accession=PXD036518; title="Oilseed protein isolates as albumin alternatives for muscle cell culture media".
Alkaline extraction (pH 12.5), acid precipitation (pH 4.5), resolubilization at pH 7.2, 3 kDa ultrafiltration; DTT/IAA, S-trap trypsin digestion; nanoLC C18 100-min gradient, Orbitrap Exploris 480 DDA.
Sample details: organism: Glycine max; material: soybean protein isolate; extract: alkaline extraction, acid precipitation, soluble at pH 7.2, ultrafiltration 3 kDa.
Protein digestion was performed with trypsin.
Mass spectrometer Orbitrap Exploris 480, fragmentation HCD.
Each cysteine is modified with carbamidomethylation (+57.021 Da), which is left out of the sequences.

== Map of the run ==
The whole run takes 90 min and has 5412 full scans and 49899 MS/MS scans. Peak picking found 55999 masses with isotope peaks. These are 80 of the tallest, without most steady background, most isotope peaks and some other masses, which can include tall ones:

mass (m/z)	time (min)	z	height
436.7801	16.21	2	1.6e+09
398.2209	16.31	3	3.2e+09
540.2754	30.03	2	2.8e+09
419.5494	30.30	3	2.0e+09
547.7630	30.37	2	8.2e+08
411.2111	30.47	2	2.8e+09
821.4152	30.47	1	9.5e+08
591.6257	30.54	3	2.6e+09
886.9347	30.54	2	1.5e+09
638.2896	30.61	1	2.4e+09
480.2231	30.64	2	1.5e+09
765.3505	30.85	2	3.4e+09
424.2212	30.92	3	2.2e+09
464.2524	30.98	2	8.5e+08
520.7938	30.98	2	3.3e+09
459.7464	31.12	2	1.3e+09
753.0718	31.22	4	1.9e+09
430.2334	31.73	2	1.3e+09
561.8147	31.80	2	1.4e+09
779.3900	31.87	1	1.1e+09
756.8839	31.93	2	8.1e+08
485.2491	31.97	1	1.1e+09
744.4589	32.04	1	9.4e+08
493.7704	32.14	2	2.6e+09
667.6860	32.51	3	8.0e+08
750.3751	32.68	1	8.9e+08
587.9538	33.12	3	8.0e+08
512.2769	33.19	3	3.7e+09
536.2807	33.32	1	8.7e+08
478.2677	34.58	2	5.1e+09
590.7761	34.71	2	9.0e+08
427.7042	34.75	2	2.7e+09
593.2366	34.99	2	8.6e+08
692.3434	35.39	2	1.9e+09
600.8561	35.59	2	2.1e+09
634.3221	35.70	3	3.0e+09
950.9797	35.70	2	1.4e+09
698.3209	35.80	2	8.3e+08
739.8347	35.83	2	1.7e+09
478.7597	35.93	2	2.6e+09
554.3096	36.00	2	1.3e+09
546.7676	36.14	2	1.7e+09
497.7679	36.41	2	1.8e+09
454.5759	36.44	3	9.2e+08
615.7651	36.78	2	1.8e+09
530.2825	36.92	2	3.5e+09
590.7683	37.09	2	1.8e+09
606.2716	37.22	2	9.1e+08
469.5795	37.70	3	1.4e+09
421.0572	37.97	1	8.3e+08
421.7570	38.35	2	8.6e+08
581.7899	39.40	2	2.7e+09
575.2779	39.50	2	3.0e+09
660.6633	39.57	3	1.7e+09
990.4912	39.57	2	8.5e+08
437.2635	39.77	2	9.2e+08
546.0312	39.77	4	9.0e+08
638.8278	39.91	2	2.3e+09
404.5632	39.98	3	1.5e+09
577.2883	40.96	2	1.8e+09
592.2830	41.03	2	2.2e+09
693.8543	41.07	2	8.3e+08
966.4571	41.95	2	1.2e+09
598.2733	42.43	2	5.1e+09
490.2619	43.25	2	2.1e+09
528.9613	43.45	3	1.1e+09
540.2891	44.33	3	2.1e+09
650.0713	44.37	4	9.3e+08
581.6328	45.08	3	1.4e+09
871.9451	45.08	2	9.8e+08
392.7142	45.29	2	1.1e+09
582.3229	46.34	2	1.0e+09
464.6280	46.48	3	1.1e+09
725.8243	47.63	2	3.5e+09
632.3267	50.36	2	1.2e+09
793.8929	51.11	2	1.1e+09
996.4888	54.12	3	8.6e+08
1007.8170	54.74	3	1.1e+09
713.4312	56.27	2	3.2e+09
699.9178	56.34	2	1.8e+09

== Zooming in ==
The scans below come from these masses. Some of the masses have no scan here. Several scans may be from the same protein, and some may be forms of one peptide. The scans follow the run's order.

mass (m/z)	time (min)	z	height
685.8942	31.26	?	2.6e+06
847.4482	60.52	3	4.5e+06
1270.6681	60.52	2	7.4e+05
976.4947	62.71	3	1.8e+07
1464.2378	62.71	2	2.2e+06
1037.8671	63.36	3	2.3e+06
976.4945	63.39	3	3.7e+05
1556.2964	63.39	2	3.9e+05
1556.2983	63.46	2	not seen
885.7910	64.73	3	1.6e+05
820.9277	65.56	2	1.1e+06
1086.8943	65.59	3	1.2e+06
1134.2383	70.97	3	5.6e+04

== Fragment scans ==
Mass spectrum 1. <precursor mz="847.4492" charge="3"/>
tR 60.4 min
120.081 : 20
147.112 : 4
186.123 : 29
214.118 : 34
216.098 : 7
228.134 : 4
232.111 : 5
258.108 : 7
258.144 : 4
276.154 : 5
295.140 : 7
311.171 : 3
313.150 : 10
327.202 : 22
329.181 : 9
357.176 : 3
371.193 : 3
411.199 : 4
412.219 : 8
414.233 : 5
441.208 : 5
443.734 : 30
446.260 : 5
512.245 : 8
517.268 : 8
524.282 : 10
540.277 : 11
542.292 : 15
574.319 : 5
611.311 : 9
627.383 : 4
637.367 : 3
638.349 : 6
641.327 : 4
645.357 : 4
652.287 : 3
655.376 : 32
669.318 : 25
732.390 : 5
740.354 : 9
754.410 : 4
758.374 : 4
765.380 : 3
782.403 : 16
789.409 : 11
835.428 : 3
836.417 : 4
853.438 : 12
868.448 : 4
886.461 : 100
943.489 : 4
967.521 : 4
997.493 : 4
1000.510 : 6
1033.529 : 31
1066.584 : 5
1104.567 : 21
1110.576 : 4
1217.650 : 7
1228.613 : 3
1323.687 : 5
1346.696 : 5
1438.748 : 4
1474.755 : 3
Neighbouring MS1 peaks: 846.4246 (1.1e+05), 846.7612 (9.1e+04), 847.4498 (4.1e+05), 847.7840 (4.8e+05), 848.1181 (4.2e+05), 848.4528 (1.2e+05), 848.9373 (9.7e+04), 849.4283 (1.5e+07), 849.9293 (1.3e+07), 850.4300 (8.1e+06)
What each peak is: 147.112 y1, 276.154 y2, 446.260 y4, 574.319 y5, 645.357 y6, 732.390 y7, 789.409 y8, 886.461 y9, 443.734 y9²⁺, 1033.529 y10, 517.268 y10²⁺, 1104.567 y11, 1217.650 y12, 1346.696 y13, 1474.755 y14, 943.489 y18²⁺, 214.118 b2, 327.202 b3, 414.233 b4, 542.292 b5, 655.376 b6, 967.521 b9, 1066.584 b10, 1323.687 b12, 258.144 y2-H2O, 868.448 y9-H2O, 524.282 b5-H2O, 637.367 b6-H2O, 638.349 b6-NH3, 186.123 a2, 627.383 a6, 216.098 internal SQ, 228.134 internal QV, 258.108 internal QE, 295.140 internal PSQ-H2O, 311.171 internal ISQ-H2O, 313.150 internal PSQ, 329.181 internal ISQ, 357.176 internal VQE, 371.193 internal QEL, 412.219 internal PSQV, 441.208 internal PGSAQ, 512.245 internal PGSAQA, 540.277 internal PSQVQ, 669.318 internal PSQVQE, 120.081 imm. F
Proposed sequence: NVISQIPSQVQELAFPGSAQAVEK
Match probability: 0.99
Other possibilities: n/a
Protein: Beta-conglycinin alpha subunit 1 (CG-3, P0DO16)

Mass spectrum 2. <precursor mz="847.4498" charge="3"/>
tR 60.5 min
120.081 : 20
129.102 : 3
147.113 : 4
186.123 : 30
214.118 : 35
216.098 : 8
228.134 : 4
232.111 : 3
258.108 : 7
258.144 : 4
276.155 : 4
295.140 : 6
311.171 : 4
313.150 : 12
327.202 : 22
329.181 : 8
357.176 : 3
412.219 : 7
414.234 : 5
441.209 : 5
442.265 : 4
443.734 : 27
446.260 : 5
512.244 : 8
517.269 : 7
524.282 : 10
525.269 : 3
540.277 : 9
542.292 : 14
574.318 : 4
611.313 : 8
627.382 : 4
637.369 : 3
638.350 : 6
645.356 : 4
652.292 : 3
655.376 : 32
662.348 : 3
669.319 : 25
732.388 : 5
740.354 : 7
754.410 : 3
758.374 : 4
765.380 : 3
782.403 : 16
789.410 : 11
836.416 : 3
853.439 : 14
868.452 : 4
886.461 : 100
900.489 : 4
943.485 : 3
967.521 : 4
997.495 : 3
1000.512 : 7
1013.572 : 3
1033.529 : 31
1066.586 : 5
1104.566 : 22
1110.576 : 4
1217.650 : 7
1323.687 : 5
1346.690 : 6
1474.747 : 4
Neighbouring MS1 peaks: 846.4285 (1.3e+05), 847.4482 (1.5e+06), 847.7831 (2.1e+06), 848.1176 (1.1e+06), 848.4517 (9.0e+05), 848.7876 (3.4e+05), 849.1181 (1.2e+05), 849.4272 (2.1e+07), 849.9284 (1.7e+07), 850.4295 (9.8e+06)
Same precursor as scan 1 and at about the same time. The peaks in common include that scan's y9²⁺, y10, y10²⁺, y11, y12, y13, y14 and y18²⁺.
What each peak is: 147.113 y1, 276.155 y2, 446.260 y4, 574.318 y5, 645.356 y6, 732.388 y7, 789.410 y8, 886.461 y9, 443.734 y9²⁺, 1033.529 y10, 517.269 y10²⁺, 1104.566 y11, 1217.650 y12, 1346.690 y13, 1474.747 y14, 943.485 y18²⁺, 214.118 b2, 327.202 b3, 414.234 b4, 542.292 b5, 655.376 b6, 967.521 b9, 1066.586 b10, 1323.687 b12, 129.102 y1-H2O, 258.144 y2-H2O, 868.452 y9-H2O, 524.282 b5-H2O, 525.269 b5-NH3, 637.369 b6-H2O, 638.350 b6-NH3, 186.123 a2, 627.382 a6, 216.098 internal SQ, 228.134 internal QV, 258.108 internal QE, 295.140 internal PSQ-H2O, 311.171 internal ISQ-H2O, 313.150 internal PSQ, 329.181 internal ISQ, 357.176 internal VQE, 412.219 internal PSQV, 441.209 internal PGSAQ, 442.265 internal ISQI, 512.244 internal PGSAQA, 540.277 internal PSQVQ, 669.319 internal PSQVQE, 120.081 imm. F
Proposed sequence: NVISQIPSQVQELAFPGSAQAVEK
Match probability: 0.99
Other possibilities: n/a
Protein: Beta-conglycinin alpha subunit 1 (CG-3, P0DO16)

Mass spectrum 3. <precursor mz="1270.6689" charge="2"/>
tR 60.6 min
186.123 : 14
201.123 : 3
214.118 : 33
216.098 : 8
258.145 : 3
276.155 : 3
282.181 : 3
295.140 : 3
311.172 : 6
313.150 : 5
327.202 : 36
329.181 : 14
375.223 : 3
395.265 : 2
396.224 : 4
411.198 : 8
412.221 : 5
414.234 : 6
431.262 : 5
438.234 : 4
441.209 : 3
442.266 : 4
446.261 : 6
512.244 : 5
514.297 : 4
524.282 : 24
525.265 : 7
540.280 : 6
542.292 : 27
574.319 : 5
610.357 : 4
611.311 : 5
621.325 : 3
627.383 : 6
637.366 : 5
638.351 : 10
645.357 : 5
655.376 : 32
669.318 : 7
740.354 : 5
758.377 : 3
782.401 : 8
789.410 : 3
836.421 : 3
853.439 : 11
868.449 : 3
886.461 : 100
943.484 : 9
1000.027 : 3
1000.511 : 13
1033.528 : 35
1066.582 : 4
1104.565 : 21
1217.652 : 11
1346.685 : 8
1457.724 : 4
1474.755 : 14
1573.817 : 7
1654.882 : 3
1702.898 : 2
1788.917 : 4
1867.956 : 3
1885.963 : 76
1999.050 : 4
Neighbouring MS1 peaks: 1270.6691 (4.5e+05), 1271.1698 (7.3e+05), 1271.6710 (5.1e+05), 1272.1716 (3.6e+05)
Same neutral mass as scan 1, in a different charge state and at about the same time. Shared peaks include that scan's y8, y9, y10, y11, y12, y13, y14 and y18²⁺.
What each peak is: 276.155 y2, 375.223 y3, 446.261 y4, 574.319 y5, 645.357 y6, 789.410 y8, 886.461 y9, 1033.528 y10, 1104.565 y11, 1217.652 y12, 1346.685 y13, 1474.755 y14, 1573.817 y15, 1788.917 y17, 1885.963 y18, 943.484 y18²⁺, 1999.050 y19, 1000.027 y19²⁺, 214.118 b2, 327.202 b3, 414.234 b4, 542.292 b5, 655.376 b6, 1066.582 b10, 1654.882 b15, 258.145 y2-H2O, 868.449 y9-H2O, 1457.724 y14-NH3, 1867.956 y18-H2O, 396.224 b4-H2O, 524.282 b5-H2O, 525.265 b5-NH3, 637.366 b6-H2O, 638.351 b6-NH3, 186.123 a2, 514.297 a5, 627.383 a6, 201.123 internal IS, 216.098 internal SQ, 295.140 internal PSQ-H2O, 311.172 internal ISQ-H2O, 313.150 internal PSQ, 329.181 internal ISQ, 412.221 internal PSQV, 441.209 internal PGSAQ, 442.266 internal ISQI, 512.244 internal PGSAQA, 540.280 internal PSQVQ, 669.318 internal PSQVQE
Proposed sequence: NVISQIPSQVQELAFPGSAQAVEK
Match probability: 0.99
Other possibilities: n/a
Protein: Beta-conglycinin alpha subunit 1 (CG-3, P0DO16)

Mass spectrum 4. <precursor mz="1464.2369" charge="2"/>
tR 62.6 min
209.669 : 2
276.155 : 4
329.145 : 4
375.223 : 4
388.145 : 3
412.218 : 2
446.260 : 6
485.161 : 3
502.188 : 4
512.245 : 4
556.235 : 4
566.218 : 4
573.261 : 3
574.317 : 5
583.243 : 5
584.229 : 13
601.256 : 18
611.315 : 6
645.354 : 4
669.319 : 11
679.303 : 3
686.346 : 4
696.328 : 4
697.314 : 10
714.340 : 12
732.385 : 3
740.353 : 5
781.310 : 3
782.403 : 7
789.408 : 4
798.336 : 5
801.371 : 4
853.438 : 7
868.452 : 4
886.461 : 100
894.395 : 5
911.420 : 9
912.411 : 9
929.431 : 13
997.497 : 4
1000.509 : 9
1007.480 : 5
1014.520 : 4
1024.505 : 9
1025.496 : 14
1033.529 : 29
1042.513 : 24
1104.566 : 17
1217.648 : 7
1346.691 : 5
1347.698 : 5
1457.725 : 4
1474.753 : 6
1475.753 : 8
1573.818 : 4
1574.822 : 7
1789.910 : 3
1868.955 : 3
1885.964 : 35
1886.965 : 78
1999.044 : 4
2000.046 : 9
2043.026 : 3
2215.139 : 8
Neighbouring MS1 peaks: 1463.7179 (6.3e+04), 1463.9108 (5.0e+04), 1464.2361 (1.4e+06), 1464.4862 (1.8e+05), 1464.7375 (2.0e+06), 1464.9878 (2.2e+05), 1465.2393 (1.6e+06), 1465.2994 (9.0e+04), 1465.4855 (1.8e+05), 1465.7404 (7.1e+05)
Against scan 2, the neutral mass is about 387.13 Da heavier. Recurring here: scan 2's y7, y8, y9, y10, y11, y12, y13 and y14. Shifted by that mass: that scan's b2 to 601.256 (b6 here), b3 to 714.340 (b7 here), b4 to 801.371 (b8 here), b5 to 929.431 (b9 here), b6 to 1042.513 (b10 here).
What each peak is: 276.155 y2, 375.223 y3, 446.260 y4, 574.317 y5, 645.354 y6, 732.385 y7, 789.408 y8, 886.461 y9, 1033.529 y10, 1104.566 y11, 1217.648 y12, 1346.691 y13, 1474.753 y14, 1573.818 y15, 1885.964 y18, 1999.044 y19, 388.145 b4, 502.188 b5, 601.256 b6, 714.340 b7, 801.371 b8, 929.431 b9, 1042.513 b10, 868.452 y9-H2O, 1457.725 y14-NH3, 485.161 b5-NH3, 583.243 b6-H2O, 584.229 b6-NH3, 696.328 b7-H2O, 697.314 b7-NH3, 911.420 b9-H2O, 912.411 b9-NH3, 1024.505 b10-H2O, 1025.496 b10-NH3, 573.261 a6, 686.346 a7, 1014.520 a10, 329.145 internal DNV, 412.218 internal PSQV, 512.245 internal PGSAQA, 669.319 internal PSQVQE, 1347.698 y13 M+1, 1475.753 y14 M+1, 1574.822 y15 M+1, 1886.965 y18 M+1
Proposed sequence: GSQDNVISQIPSQVQELAFPGSAQAVEK
Match probability: 0.99
Other possibilities: n/a
Protein: Beta-conglycinin alpha subunit 1 (CG-3, P0DO16)

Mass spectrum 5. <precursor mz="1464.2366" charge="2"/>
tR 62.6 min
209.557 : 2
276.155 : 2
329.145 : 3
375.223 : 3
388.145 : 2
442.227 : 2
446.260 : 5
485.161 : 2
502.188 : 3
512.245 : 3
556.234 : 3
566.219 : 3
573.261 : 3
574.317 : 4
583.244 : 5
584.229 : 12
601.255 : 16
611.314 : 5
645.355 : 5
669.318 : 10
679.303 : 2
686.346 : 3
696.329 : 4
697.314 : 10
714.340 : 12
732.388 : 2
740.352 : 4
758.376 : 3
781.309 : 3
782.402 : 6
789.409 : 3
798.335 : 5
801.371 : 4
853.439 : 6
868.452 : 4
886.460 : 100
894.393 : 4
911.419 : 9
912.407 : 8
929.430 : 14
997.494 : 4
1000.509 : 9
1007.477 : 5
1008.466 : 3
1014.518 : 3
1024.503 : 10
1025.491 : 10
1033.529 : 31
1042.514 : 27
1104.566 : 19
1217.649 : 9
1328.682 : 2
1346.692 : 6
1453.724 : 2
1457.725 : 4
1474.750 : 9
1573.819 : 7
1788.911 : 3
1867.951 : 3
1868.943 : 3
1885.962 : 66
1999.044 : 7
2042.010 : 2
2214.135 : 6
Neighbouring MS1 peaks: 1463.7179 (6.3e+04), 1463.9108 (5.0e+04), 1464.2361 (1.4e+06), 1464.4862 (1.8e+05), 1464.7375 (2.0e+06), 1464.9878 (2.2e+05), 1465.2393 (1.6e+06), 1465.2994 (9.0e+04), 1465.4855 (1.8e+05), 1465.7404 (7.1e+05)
Same precursor as scan 4 and at about the same time. Recurring here: that scan's y10, y11, y12, y13, y14, y15, y18 and y19.
What each peak is: 276.155 y2, 375.223 y3, 446.260 y4, 574.317 y5, 645.355 y6, 732.388 y7, 789.409 y8, 886.460 y9, 1033.529 y10, 1104.566 y11, 1217.649 y12, 1346.692 y13, 1474.750 y14, 1573.819 y15, 1788.911 y17, 1885.962 y18, 1999.044 y19, 2214.135 y21, 388.145 b4, 502.188 b5, 601.255 b6, 714.340 b7, 801.371 b8, 929.430 b9, 1042.514 b10, 1453.724 b14, 2042.010 b19, 868.452 y9-H2O, 1328.682 y13-H2O, 1457.725 y14-NH3, 1867.951 y18-H2O, 1868.943 y18-NH3, 485.161 b5-NH3, 583.244 b6-H2O, 584.229 b6-NH3, 696.329 b7-H2O, 697.314 b7-NH3, 911.419 b9-H2O, 912.407 b9-NH3, 1024.503 b10-H2O, 1025.491 b10-NH3, 573.261 a6, 686.346 a7, 1014.518 a10, 329.145 internal DNV, 442.227 internal DNVI, 512.245 internal PGSAQA, 669.318 internal PSQVQE
Proposed sequence: GSQDNVISQIPSQVQELAFPGSAQAVEK
Match probability: 0.99
Other possibilities: n/a
Protein: Beta-conglycinin alpha subunit 1 (CG-3, P0DO16)

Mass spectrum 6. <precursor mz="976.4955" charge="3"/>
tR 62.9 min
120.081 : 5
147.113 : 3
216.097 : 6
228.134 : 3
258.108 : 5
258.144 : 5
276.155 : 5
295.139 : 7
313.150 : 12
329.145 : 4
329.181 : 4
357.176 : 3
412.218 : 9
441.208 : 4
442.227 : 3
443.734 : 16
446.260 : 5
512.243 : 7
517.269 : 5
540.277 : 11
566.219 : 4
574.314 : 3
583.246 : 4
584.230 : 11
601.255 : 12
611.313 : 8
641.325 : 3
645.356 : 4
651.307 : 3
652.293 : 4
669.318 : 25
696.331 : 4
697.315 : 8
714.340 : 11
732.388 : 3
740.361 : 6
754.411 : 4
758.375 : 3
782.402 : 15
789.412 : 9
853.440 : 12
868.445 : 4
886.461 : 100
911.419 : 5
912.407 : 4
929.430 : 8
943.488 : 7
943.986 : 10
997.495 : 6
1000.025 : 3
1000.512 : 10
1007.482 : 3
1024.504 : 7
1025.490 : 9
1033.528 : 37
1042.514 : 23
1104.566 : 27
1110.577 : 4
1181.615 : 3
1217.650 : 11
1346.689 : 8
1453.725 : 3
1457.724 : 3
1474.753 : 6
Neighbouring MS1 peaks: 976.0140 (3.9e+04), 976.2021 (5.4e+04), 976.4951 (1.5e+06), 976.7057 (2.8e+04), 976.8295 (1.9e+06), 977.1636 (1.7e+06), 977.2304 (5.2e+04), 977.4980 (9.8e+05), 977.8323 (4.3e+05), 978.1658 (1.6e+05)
The same neutral mass as scan 4, in a different charge state and at about the same time. Recurring here: scan 4's y7, y8, y9, y10, y11, y12, y13 and y14.
What each peak is: 147.113 y1, 276.155 y2, 446.260 y4, 574.314 y5, 645.356 y6, 732.388 y7, 789.412 y8, 886.461 y9, 443.734 y9²⁺, 1033.528 y10, 517.269 y10²⁺, 1104.566 y11, 1217.650 y12, 1346.689 y13, 1474.753 y14, 943.488 y18²⁺, 1000.025 y19²⁺, 601.255 b6, 714.340 b7, 929.430 b9, 1042.514 b10, 1453.725 b14, 258.144 y2-H2O, 868.445 y9-H2O, 1457.724 y14-NH3, 583.246 b6-H2O, 584.230 b6-NH3, 696.331 b7-H2O, 697.315 b7-NH3, 911.419 b9-H2O, 912.407 b9-NH3, 1024.504 b10-H2O, 1025.490 b10-NH3, 216.097 internal SQ, 228.134 internal QV, 258.108 internal QE, 295.139 internal PSQ-H2O, 313.150 internal PSQ, 329.145 internal DNV, 329.181 internal ISQ, 357.176 internal VQE, 412.218 internal PSQV, 441.208 internal PGSAQ, 442.227 internal DNVI, 512.243 internal PGSAQA, 540.277 internal PSQVQ, 669.318 internal PSQVQE, 120.081 imm. F, 943.986 y18²⁺ M+1
Proposed sequence: GSQDNVISQIPSQVQELAFPGSAQAVEK
Match probability: 0.99
Other possibilities: n/a
Protein: Beta-conglycinin alpha subunit 1 (CG-3, P0DO16)

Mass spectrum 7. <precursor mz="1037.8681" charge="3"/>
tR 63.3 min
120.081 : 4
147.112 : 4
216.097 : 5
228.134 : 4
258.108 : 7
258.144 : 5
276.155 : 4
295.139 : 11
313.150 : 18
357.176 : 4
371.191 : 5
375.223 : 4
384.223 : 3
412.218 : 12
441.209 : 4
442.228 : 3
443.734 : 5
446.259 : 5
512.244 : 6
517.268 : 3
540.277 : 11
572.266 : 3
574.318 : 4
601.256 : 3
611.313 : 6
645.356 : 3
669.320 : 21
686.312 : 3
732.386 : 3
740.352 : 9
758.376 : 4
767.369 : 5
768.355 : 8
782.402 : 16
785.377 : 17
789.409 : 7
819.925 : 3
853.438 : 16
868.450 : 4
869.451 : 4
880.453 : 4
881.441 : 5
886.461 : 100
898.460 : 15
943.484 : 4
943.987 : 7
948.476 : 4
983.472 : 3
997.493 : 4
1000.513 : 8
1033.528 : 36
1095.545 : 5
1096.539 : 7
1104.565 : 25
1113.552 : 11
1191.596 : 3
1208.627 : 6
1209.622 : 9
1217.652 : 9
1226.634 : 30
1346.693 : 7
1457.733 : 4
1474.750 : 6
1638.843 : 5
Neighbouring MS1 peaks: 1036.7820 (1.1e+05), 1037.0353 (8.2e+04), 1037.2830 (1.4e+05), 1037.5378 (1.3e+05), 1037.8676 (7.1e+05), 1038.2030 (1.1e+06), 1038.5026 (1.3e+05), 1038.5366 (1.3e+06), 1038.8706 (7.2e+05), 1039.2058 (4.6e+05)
Against scan 6, the neutral mass is about 184.12 Da heavier. The peaks in common include scan 6's y9²⁺, y10, y10²⁺, y11, y12, y13, y14 and y18²⁺. Moved by the same mass: scan 6's b6 to 785.377 (b8 here), b7 to 898.460 (b9 here), b9 to 1113.552 (b11 here), b10 to 1226.634 (b12 here).
What each peak is: 147.112 y1, 276.155 y2, 375.223 y3, 446.259 y4, 574.318 y5, 645.356 y6, 732.386 y7, 789.409 y8, 886.461 y9, 443.734 y9²⁺, 1033.528 y10, 517.268 y10²⁺, 1104.565 y11, 1217.652 y12, 1346.693 y13, 1474.750 y14, 943.484 y18²⁺, 572.266 b6, 686.312 b7, 785.377 b8, 898.460 b9, 1113.552 b11, 1226.634 b12, 258.144 y2-H2O, 868.450 y9-H2O, 1457.733 y14-NH3, 767.369 b8-H2O, 768.355 b8-NH3, 880.453 b9-H2O, 881.441 b9-NH3, 1095.545 b11-H2O, 1208.627 b12-H2O, 216.097 internal SQ, 228.134 internal QV, 258.108 internal QE, 295.139 internal PSQ-H2O, 313.150 internal PSQ, 357.176 internal VQE, 371.191 internal QEL, 412.218 internal PSQV, 441.209 internal PGSAQ, 442.228 internal DNVI, 512.244 internal PGSAQA, 540.277 internal PSQVQ, 669.320 internal PSQVQE, 120.081 imm. F, 943.987 y18²⁺ M+1, 1096.539 b11-H2O M+1
Proposed sequence: LAGSQDNVISQIPSQVQELAFPGSAQAVEK
Match probability: 0.99
Other possibilities: n/a
Protein: Beta-conglycinin alpha subunit 1 (CG-3, P0DO16)

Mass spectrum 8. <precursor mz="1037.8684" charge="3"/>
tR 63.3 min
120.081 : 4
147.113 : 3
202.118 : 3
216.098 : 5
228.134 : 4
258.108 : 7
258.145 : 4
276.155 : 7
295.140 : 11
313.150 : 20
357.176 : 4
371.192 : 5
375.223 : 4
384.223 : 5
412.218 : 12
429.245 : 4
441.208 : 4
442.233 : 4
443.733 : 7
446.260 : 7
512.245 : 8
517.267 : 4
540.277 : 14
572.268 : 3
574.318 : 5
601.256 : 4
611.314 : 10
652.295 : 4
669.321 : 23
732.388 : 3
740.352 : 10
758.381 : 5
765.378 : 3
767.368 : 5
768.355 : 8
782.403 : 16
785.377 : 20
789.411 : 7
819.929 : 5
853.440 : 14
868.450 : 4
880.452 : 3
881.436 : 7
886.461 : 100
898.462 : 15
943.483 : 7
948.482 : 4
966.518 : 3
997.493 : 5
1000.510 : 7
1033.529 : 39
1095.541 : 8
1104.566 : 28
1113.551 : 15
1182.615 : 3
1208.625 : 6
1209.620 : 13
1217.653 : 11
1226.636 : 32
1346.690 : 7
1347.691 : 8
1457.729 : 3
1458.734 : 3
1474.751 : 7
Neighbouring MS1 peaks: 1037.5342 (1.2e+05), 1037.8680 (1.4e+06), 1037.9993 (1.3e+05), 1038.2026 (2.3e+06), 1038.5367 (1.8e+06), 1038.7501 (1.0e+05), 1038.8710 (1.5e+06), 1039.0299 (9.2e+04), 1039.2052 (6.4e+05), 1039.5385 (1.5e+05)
Same precursor as scan 7 and at about the same time. The peaks in common include scan 7's y9²⁺, y10, y10²⁺, y11, y12, y13, y14 and y18²⁺.
What each peak is: 147.113 y1, 276.155 y2, 375.223 y3, 446.260 y4, 574.318 y5, 732.388 y7, 789.411 y8, 886.461 y9, 443.733 y9²⁺, 1033.529 y10, 517.267 y10²⁺, 1104.566 y11, 1217.653 y12, 1346.690 y13, 1474.751 y14, 943.483 y18²⁺, 572.268 b6, 785.377 b8, 898.462 b9, 1113.551 b11, 1226.636 b12, 258.145 y2-H2O, 868.450 y9-H2O, 1457.729 y14-NH3, 767.368 b8-H2O, 768.355 b8-NH3, 880.452 b9-H2O, 881.436 b9-NH3, 1095.541 b11-H2O, 1208.625 b12-H2O, 1209.620 b12-NH3, 216.098 internal SQ, 228.134 internal QV, 258.108 internal QE, 295.140 internal PSQ-H2O, 313.150 internal PSQ, 357.176 internal VQE, 371.192 internal QEL, 412.218 internal PSQV, 441.208 internal PGSAQ, 512.245 internal PGSAQA, 540.277 internal PSQVQ, 669.321 internal PSQVQE, 120.081 imm. F, 1347.691 y13 M+1, 1458.734 y14-NH3 M+1
Proposed sequence: LAGSQDNVISQIPSQVQELAFPGSAQAVEK
Match probability: 0.99
Other possibilities: n/a
Protein: Beta-conglycinin alpha subunit 1 (CG-3, P0DO16)

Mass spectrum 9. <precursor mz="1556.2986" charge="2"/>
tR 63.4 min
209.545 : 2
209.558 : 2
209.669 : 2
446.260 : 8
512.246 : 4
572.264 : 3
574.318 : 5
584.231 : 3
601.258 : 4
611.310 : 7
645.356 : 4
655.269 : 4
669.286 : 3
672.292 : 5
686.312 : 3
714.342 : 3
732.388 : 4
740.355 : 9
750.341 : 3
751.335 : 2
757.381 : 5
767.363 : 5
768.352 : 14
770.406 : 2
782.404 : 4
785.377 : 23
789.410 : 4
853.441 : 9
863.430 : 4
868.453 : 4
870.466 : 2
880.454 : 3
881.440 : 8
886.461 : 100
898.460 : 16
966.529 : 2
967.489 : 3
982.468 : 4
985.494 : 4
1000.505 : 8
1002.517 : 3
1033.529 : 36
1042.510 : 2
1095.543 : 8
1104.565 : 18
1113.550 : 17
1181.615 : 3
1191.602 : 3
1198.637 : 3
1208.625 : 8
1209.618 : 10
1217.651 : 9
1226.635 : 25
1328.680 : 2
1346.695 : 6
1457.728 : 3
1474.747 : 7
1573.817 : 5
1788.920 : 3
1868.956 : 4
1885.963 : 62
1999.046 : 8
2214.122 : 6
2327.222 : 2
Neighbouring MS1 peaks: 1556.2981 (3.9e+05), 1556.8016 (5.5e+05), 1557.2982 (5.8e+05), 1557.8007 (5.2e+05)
The same neutral mass as scan 7, at another charge and at about the same time. Shared peaks include scan 7's y7, y8, y9, y10, y11, y12, y13 and y14.
What each peak is: 446.260 y4, 574.318 y5, 645.356 y6, 732.388 y7, 789.410 y8, 886.461 y9, 1033.529 y10, 1104.565 y11, 1217.651 y12, 1346.695 y13, 1474.747 y14, 1573.817 y15, 1788.920 y17, 1885.963 y18, 1999.046 y19, 2214.122 y21, 2327.222 y22, 572.264 b6, 686.312 b7, 785.377 b8, 898.460 b9, 985.494 b10, 1113.550 b11, 1226.635 b12, 868.453 y9-H2O, 1328.680 y13-H2O, 1457.728 y14-NH3, 669.286 b7-NH3, 767.363 b8-H2O, 768.352 b8-NH3, 880.454 b9-H2O, 881.440 b9-NH3, 967.489 b10-H2O, 1095.543 b11-H2O, 1208.625 b12-H2O, 1209.618 b12-NH3, 757.381 a8, 870.466 a9, 1198.637 a12, 512.246 internal PGSAQA
Proposed sequence: LAGSQDNVISQIPSQVQELAFPGSAQAVEK
Match probability: 0.99
Other possibilities: n/a
Protein: Beta-conglycinin alpha subunit 1 (CG-3, P0DO16)

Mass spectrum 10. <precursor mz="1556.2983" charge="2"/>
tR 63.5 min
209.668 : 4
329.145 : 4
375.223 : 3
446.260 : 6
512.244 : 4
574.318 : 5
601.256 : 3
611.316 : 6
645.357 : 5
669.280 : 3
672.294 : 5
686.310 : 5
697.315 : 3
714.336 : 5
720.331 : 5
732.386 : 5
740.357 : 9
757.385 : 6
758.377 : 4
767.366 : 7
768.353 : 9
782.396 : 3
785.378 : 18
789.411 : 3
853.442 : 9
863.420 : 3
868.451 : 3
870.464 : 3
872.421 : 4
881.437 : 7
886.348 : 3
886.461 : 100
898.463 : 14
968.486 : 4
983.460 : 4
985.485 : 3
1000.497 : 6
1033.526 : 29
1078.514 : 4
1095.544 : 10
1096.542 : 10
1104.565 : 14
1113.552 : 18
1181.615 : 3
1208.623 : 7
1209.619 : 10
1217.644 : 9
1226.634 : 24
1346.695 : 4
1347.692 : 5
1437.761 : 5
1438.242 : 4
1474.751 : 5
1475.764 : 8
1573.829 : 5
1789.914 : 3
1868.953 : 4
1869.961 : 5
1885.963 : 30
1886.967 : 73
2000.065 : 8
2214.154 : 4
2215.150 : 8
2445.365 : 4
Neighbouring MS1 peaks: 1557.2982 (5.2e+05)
The same neutral mass as scan 7, in a different charge state and at about the same time. The peaks in common include scan 7's y7, y8, y9, y10, y11, y12, y13 and y14.
What each peak is: 375.223 y3, 446.260 y4, 574.318 y5, 645.357 y6, 732.386 y7, 789.411 y8, 886.461 y9, 1033.526 y10, 1104.565 y11, 1217.644 y12, 1346.695 y13, 1474.751 y14, 1573.829 y15, 1885.963 y18, 2214.154 y21, 686.310 b7, 785.378 b8, 898.463 b9, 985.485 b10, 1113.552 b11, 1226.634 b12, 868.451 y9-H2O, 669.280 b7-NH3, 767.366 b8-H2O, 768.353 b8-NH3, 881.437 b9-NH3, 1095.544 b11-H2O, 1208.623 b12-H2O, 1209.619 b12-NH3, 757.385 a8, 870.464 a9, 329.145 internal DNV, 512.244 internal PGSAQA, 1096.542 b11-H2O M+1, 1347.692 y13 M+1, 1475.764 y14 M+1, 2215.150 y21 M+1
Proposed sequence: LAGSQDNVISQIPSQVQELAFPGSAQAVEK
Match probability: 0.99
Other possibilities: n/a
Protein: Beta-conglycinin alpha subunit 1 (CG-3, P0DO16)

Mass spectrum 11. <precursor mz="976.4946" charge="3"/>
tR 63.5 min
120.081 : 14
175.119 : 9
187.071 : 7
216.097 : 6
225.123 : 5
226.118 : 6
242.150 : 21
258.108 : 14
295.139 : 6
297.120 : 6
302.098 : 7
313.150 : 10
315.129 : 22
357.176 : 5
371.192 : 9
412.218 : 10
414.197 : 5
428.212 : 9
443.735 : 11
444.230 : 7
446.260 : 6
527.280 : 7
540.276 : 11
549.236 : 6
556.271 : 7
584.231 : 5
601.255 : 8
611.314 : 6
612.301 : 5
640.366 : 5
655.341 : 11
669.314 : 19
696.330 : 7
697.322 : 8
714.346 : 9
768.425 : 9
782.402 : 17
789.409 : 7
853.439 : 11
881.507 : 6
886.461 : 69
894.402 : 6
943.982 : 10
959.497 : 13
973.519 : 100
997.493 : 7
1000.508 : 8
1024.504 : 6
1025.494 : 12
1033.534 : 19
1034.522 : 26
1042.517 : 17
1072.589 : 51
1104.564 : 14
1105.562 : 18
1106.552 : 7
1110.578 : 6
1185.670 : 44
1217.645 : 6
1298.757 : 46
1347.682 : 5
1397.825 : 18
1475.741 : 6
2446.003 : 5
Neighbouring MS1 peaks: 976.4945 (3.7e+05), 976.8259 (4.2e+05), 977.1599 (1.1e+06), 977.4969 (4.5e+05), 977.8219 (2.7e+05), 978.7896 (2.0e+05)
Same precursor as scan 6. The peaks in common include scan 6's b10, y4, y8, y9, y9²⁺, y10, y11 and y12.
What each peak is: 446.260 y4, 789.409 y8, 886.461 y9, 443.735 y9²⁺, 1033.534 y10, 1104.564 y11, 1217.645 y12, 601.255 b6, 714.346 b7, 1042.517 b10, 584.231 b6-NH3, 696.330 b7-H2O, 697.322 b7-NH3, 1024.504 b10-H2O, 1025.494 b10-NH3, 216.097 internal GSA, 295.139 internal PSQ-H2O, 313.150 internal PSQ, 357.176 internal VQE, 371.192 internal QEL, 412.218 internal PSQV, 428.212 internal QAVE, 540.276 internal PSQVQ, 669.314 internal PSQVQE, 120.081 imm. F, 1105.562 y11 M+1
Proposed sequence: GSQDNVISQIPSQVQELAFPGSAQAVEK
Match probability: 0.90
Other possibilities: n/a
Protein: Beta-conglycinin alpha subunit 1 (CG-3, P0DO16)

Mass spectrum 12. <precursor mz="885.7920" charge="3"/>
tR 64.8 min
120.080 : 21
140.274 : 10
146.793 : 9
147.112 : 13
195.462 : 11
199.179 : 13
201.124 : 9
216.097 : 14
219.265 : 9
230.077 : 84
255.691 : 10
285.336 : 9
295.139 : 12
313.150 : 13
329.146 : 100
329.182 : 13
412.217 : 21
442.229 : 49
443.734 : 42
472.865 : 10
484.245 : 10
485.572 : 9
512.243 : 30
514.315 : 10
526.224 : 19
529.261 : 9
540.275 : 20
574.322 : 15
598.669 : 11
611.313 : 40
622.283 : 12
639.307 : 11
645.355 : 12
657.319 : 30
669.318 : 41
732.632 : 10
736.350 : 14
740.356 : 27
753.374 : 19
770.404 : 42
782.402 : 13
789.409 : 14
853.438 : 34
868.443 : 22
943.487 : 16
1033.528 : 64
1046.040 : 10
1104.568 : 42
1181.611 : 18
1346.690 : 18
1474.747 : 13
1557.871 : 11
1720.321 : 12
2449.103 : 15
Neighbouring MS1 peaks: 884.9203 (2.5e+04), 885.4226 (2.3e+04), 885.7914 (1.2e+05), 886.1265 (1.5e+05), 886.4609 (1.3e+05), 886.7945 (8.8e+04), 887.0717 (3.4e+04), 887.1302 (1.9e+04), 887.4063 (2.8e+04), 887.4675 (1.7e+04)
Relative to scan 2, this peptide measures about 115.03 Da heavier. The peaks in common include scan 2's y6, y8, y9²⁺, y10, y11, y13, y14 and y18²⁺. Shifted by that mass: scan 2's b2 to 329.146 (b3 here), b3 to 442.229 (b4 here), b4 to 529.261 (b5 here), b5 to 657.319 (b6 here), b6 to 770.404 (b7 here).
What each peak is: 147.112 y1, 574.322 y5, 645.355 y6, 789.409 y8, 443.734 y9²⁺, 1033.528 y10, 1104.568 y11, 1346.690 y13, 1474.747 y14, 943.487 y18²⁺, 230.077 b2, 329.146 b3, 442.229 b4, 529.261 b5, 657.319 b6, 770.404 b7, 1181.611 b11, 868.443 y9-H2O, 639.307 b6-H2O, 753.374 b7-NH3, 201.124 internal IS, 216.097 internal SQ, 295.139 internal PSQ-H2O, 313.150 internal PSQ, 329.182 internal ISQ, 412.217 internal PSQV, 512.243 internal PGSAQA, 540.275 internal PSQVQ, 669.318 internal PSQVQE, 120.080 imm. F
Proposed sequence: DNVISQIPSQVQELAFPGSAQAVEK
Match probability: 0.99
Other possibilities: n/a
Protein: Beta-conglycinin alpha subunit 1 (CG-3, P0DO16)

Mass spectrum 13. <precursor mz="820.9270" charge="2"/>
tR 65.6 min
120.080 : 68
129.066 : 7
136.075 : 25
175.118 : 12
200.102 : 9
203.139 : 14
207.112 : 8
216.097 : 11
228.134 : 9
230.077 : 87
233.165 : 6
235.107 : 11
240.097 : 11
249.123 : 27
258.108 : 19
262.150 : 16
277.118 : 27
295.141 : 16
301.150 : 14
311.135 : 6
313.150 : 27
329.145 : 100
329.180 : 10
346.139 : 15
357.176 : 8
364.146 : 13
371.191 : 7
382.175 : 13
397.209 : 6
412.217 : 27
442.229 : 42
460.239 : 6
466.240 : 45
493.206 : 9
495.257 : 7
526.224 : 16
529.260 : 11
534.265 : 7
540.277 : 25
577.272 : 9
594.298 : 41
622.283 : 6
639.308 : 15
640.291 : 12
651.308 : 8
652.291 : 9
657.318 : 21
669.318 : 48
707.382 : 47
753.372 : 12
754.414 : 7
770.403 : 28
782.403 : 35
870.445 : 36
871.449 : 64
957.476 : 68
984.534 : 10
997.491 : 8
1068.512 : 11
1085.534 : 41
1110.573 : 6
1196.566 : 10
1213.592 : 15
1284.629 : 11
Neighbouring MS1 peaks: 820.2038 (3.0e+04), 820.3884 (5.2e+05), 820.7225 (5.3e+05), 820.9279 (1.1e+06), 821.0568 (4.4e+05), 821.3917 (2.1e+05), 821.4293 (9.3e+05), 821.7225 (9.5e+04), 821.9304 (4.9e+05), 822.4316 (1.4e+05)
Relative to scan 12, the neutral mass is about 1014.51 Da lighter. Shared peaks include scan 12's b2, b3, b4, b5, b6 and b7. Moved by the same mass: scan 12's y14 to 460.239 (y4 here).
What each peak is: 203.139 y2, 460.239 y4, 871.449 y8, 984.534 y9, 230.077 b2, 329.145 b3, 442.229 b4, 529.260 b5, 657.318 b6, 770.403 b7, 311.135 b3-H2O, 639.308 b6-H2O, 640.291 b6-NH3, 753.372 b7-NH3, 301.150 a3, 295.141 internal PSQ-H2O, 313.150 internal PSQ, 329.180 internal ISQ, 357.176 internal VQE, 371.191 internal QEL, 412.217 internal PSQV, 540.277 internal PSQVQ, 669.318 internal PSQVQE
Proposed sequence: DNVISQIPSQVQELA
Match probability: 0.99
Other possibilities: n/a
Protein: Beta-conglycinin alpha subunit 1 (CG-3, P0DO16) (or a close relative)

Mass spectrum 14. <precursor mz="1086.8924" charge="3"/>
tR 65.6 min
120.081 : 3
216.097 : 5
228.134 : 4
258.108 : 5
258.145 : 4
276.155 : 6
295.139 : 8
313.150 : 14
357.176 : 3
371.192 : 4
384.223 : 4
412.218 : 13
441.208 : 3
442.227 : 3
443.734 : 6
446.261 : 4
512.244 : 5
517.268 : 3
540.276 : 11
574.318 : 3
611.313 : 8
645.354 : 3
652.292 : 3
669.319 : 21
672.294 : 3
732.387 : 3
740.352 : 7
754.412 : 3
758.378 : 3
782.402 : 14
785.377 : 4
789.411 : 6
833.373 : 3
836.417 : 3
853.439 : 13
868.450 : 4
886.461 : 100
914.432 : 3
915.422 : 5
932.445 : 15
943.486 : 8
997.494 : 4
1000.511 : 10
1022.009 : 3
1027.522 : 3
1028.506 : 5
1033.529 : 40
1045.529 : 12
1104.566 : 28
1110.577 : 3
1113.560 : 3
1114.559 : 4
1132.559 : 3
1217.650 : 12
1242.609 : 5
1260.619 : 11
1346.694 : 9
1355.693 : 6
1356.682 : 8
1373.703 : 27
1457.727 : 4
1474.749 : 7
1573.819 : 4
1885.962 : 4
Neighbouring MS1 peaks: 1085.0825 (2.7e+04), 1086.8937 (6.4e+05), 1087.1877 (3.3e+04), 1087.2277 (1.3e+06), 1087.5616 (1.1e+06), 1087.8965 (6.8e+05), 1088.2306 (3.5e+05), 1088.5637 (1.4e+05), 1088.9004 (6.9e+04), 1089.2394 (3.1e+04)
Against scan 8, this peptide measures about 147.07 Da heavier. Recurring here: scan 8's y9²⁺, y10, y10²⁺, y11, y12, y13, y14 and y18²⁺. Moved by the same mass: scan 8's b8 to 932.445 (b9 here), b9 to 1045.529 (b10 here), b11 to 1260.619 (b12 here), b12 to 1373.703 (b13 here).
What each peak is: 276.155 y2, 446.261 y4, 574.318 y5, 645.354 y6, 732.387 y7, 789.411 y8, 886.461 y9, 443.734 y9²⁺, 1033.529 y10, 517.268 y10²⁺, 1104.566 y11, 1217.650 y12, 1346.694 y13, 1474.749 y14, 1573.819 y15, 1885.962 y18, 943.486 y18²⁺, 833.373 b8, 932.445 b9, 1045.529 b10, 1132.559 b11, 1260.619 b12, 1373.703 b13, 258.145 y2-H2O, 868.450 y9-H2O, 1457.727 y14-NH3, 914.432 b9-H2O, 915.422 b9-NH3, 1027.522 b10-H2O, 1028.506 b10-NH3, 1114.559 b11-H2O, 1242.609 b12-H2O, 1355.693 b13-H2O, 1356.682 b13-NH3, 216.097 internal SQ, 228.134 internal QV, 258.108 internal QE, 295.139 internal PSQ-H2O, 313.150 internal PSQ, 357.176 internal VQE, 371.192 internal QEL, 412.218 internal PSQV, 441.208 internal PGSAQ, 442.227 internal DNVI, 512.244 internal PGSAQA, 540.276 internal PSQVQ, 669.319 internal PSQVQE, 120.081 imm. F
Proposed sequence: FLAGSQDNVISQIPSQVQELAFPGSAQAVEK
Match probability: 0.99
Other possibilities: n/a
Protein: Beta-conglycinin alpha subunit 1 (CG-3, P0DO16)

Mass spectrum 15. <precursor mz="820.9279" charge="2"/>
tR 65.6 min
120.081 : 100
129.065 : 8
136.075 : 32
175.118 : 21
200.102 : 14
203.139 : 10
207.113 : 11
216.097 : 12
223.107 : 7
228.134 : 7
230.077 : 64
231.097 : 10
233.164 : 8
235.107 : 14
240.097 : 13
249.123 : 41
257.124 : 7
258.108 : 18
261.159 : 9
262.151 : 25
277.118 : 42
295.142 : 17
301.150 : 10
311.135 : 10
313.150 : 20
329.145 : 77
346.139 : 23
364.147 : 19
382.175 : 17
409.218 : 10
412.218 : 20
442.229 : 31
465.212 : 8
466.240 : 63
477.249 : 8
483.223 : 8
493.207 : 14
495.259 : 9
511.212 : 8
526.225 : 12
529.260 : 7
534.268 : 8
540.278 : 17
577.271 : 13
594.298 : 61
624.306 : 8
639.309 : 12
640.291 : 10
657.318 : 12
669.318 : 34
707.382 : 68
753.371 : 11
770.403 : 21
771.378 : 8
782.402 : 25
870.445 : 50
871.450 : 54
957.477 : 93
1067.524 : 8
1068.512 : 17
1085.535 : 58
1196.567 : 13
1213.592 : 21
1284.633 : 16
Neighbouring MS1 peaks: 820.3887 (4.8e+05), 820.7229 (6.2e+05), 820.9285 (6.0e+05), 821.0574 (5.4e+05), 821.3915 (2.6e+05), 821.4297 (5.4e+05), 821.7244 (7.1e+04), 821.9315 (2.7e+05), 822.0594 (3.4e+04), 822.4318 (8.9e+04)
Same precursor as scan 13 and at about the same time. Recurring here: that scan's b2, b3, b4, b5, b6, b7, y2 and y8.
What each peak is: 203.139 y2, 871.450 y8, 230.077 b2, 329.145 b3, 442.229 b4, 529.260 b5, 657.318 b6, 770.403 b7, 311.135 b3-H2O, 639.309 b6-H2O, 640.291 b6-NH3, 753.371 b7-NH3, 301.150 a3, 295.142 internal PSQ-H2O, 313.150 internal PSQ, 412.218 internal PSQV, 540.278 internal PSQVQ, 669.318 internal PSQVQE
Proposed sequence: DNVISQIPSQVQELA
Match probability: 0.99
Other possibilities: n/a
Protein: Beta-conglycinin alpha subunit 1 (CG-3, P0DO16) (or a close relative)

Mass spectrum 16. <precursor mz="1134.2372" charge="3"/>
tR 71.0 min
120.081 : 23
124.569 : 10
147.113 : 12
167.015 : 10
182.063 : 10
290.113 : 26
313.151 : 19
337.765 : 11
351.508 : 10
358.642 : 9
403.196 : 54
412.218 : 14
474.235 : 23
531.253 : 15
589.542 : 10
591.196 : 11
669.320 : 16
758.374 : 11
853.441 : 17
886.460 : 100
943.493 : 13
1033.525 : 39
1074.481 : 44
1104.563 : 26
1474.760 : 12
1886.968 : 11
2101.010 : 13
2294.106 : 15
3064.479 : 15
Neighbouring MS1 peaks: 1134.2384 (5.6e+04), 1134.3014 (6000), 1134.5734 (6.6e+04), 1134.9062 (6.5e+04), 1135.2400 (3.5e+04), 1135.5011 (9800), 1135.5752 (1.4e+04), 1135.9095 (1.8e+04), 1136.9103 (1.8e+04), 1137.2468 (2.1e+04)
What each peak is: 147.113 y1, 886.460 y9, 1033.525 y10, 1104.563 y11, 1474.760 y14, 943.493 y18²⁺, 290.113 b2, 403.196 b3, 474.235 b4, 531.253 b5, 1074.481 b10, 313.151 internal PSQ, 412.218 internal PSQV, 669.320 internal PSQVQE, 120.081 imm. F
Proposed sequence: (+27.99)-NFLAGSQDNVISQIPSQVQELAFPGSAQAVEK
Match probability: 0.40
Other possibilities: other, 0.60
Protein: Beta-conglycinin alpha subunit 1 (CG-3, P0DO16), if the peptide is right

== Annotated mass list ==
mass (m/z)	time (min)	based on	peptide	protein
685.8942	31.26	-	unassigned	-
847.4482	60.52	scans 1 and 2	NVISQIPSQVQELAFPGSAQAVEK	CG-3
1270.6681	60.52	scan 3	NVISQIPSQVQELAFPGSAQAVEK	CG-3
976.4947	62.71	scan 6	GSQDNVISQIPSQVQELAFPGSAQAVEK	CG-3
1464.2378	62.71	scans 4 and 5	GSQDNVISQIPSQVQELAFPGSAQAVEK	CG-3
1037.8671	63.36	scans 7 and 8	LAGSQDNVISQIPSQVQELAFPGSAQAVEK	CG-3
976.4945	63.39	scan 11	GSQDNVISQIPSQVQELAFPGSAQAVEK	CG-3
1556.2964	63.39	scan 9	LAGSQDNVISQIPSQVQELAFPGSAQAVEK	CG-3
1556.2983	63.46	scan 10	LAGSQDNVISQIPSQVQELAFPGSAQAVEK	CG-3
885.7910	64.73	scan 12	DNVISQIPSQVQELAFPGSAQAVEK	CG-3
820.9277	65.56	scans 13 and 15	DNVISQIPSQVQELA	CG-3 (or a close relative)
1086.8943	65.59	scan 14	FLAGSQDNVISQIPSQVQELAFPGSAQAVEK	CG-3
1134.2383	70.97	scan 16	(+27.99)-NFLAGSQDNVISQIPSQVQELAFPGSAQAVEK (only a guess)	CG-3, if the peptide is right

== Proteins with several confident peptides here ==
- Scans 1, 2, 3, 4, 5, 6, 7, 8, 9, 10, 11, 12, 13, 14 and 15: 6 peptides of Beta-conglycinin alpha subunit 1 (CG-3, P0DO16). These scans cover residues 538-568 of its 605 residues. 1 of the peptides could also come from a close relative. Scan 16 may belong here too.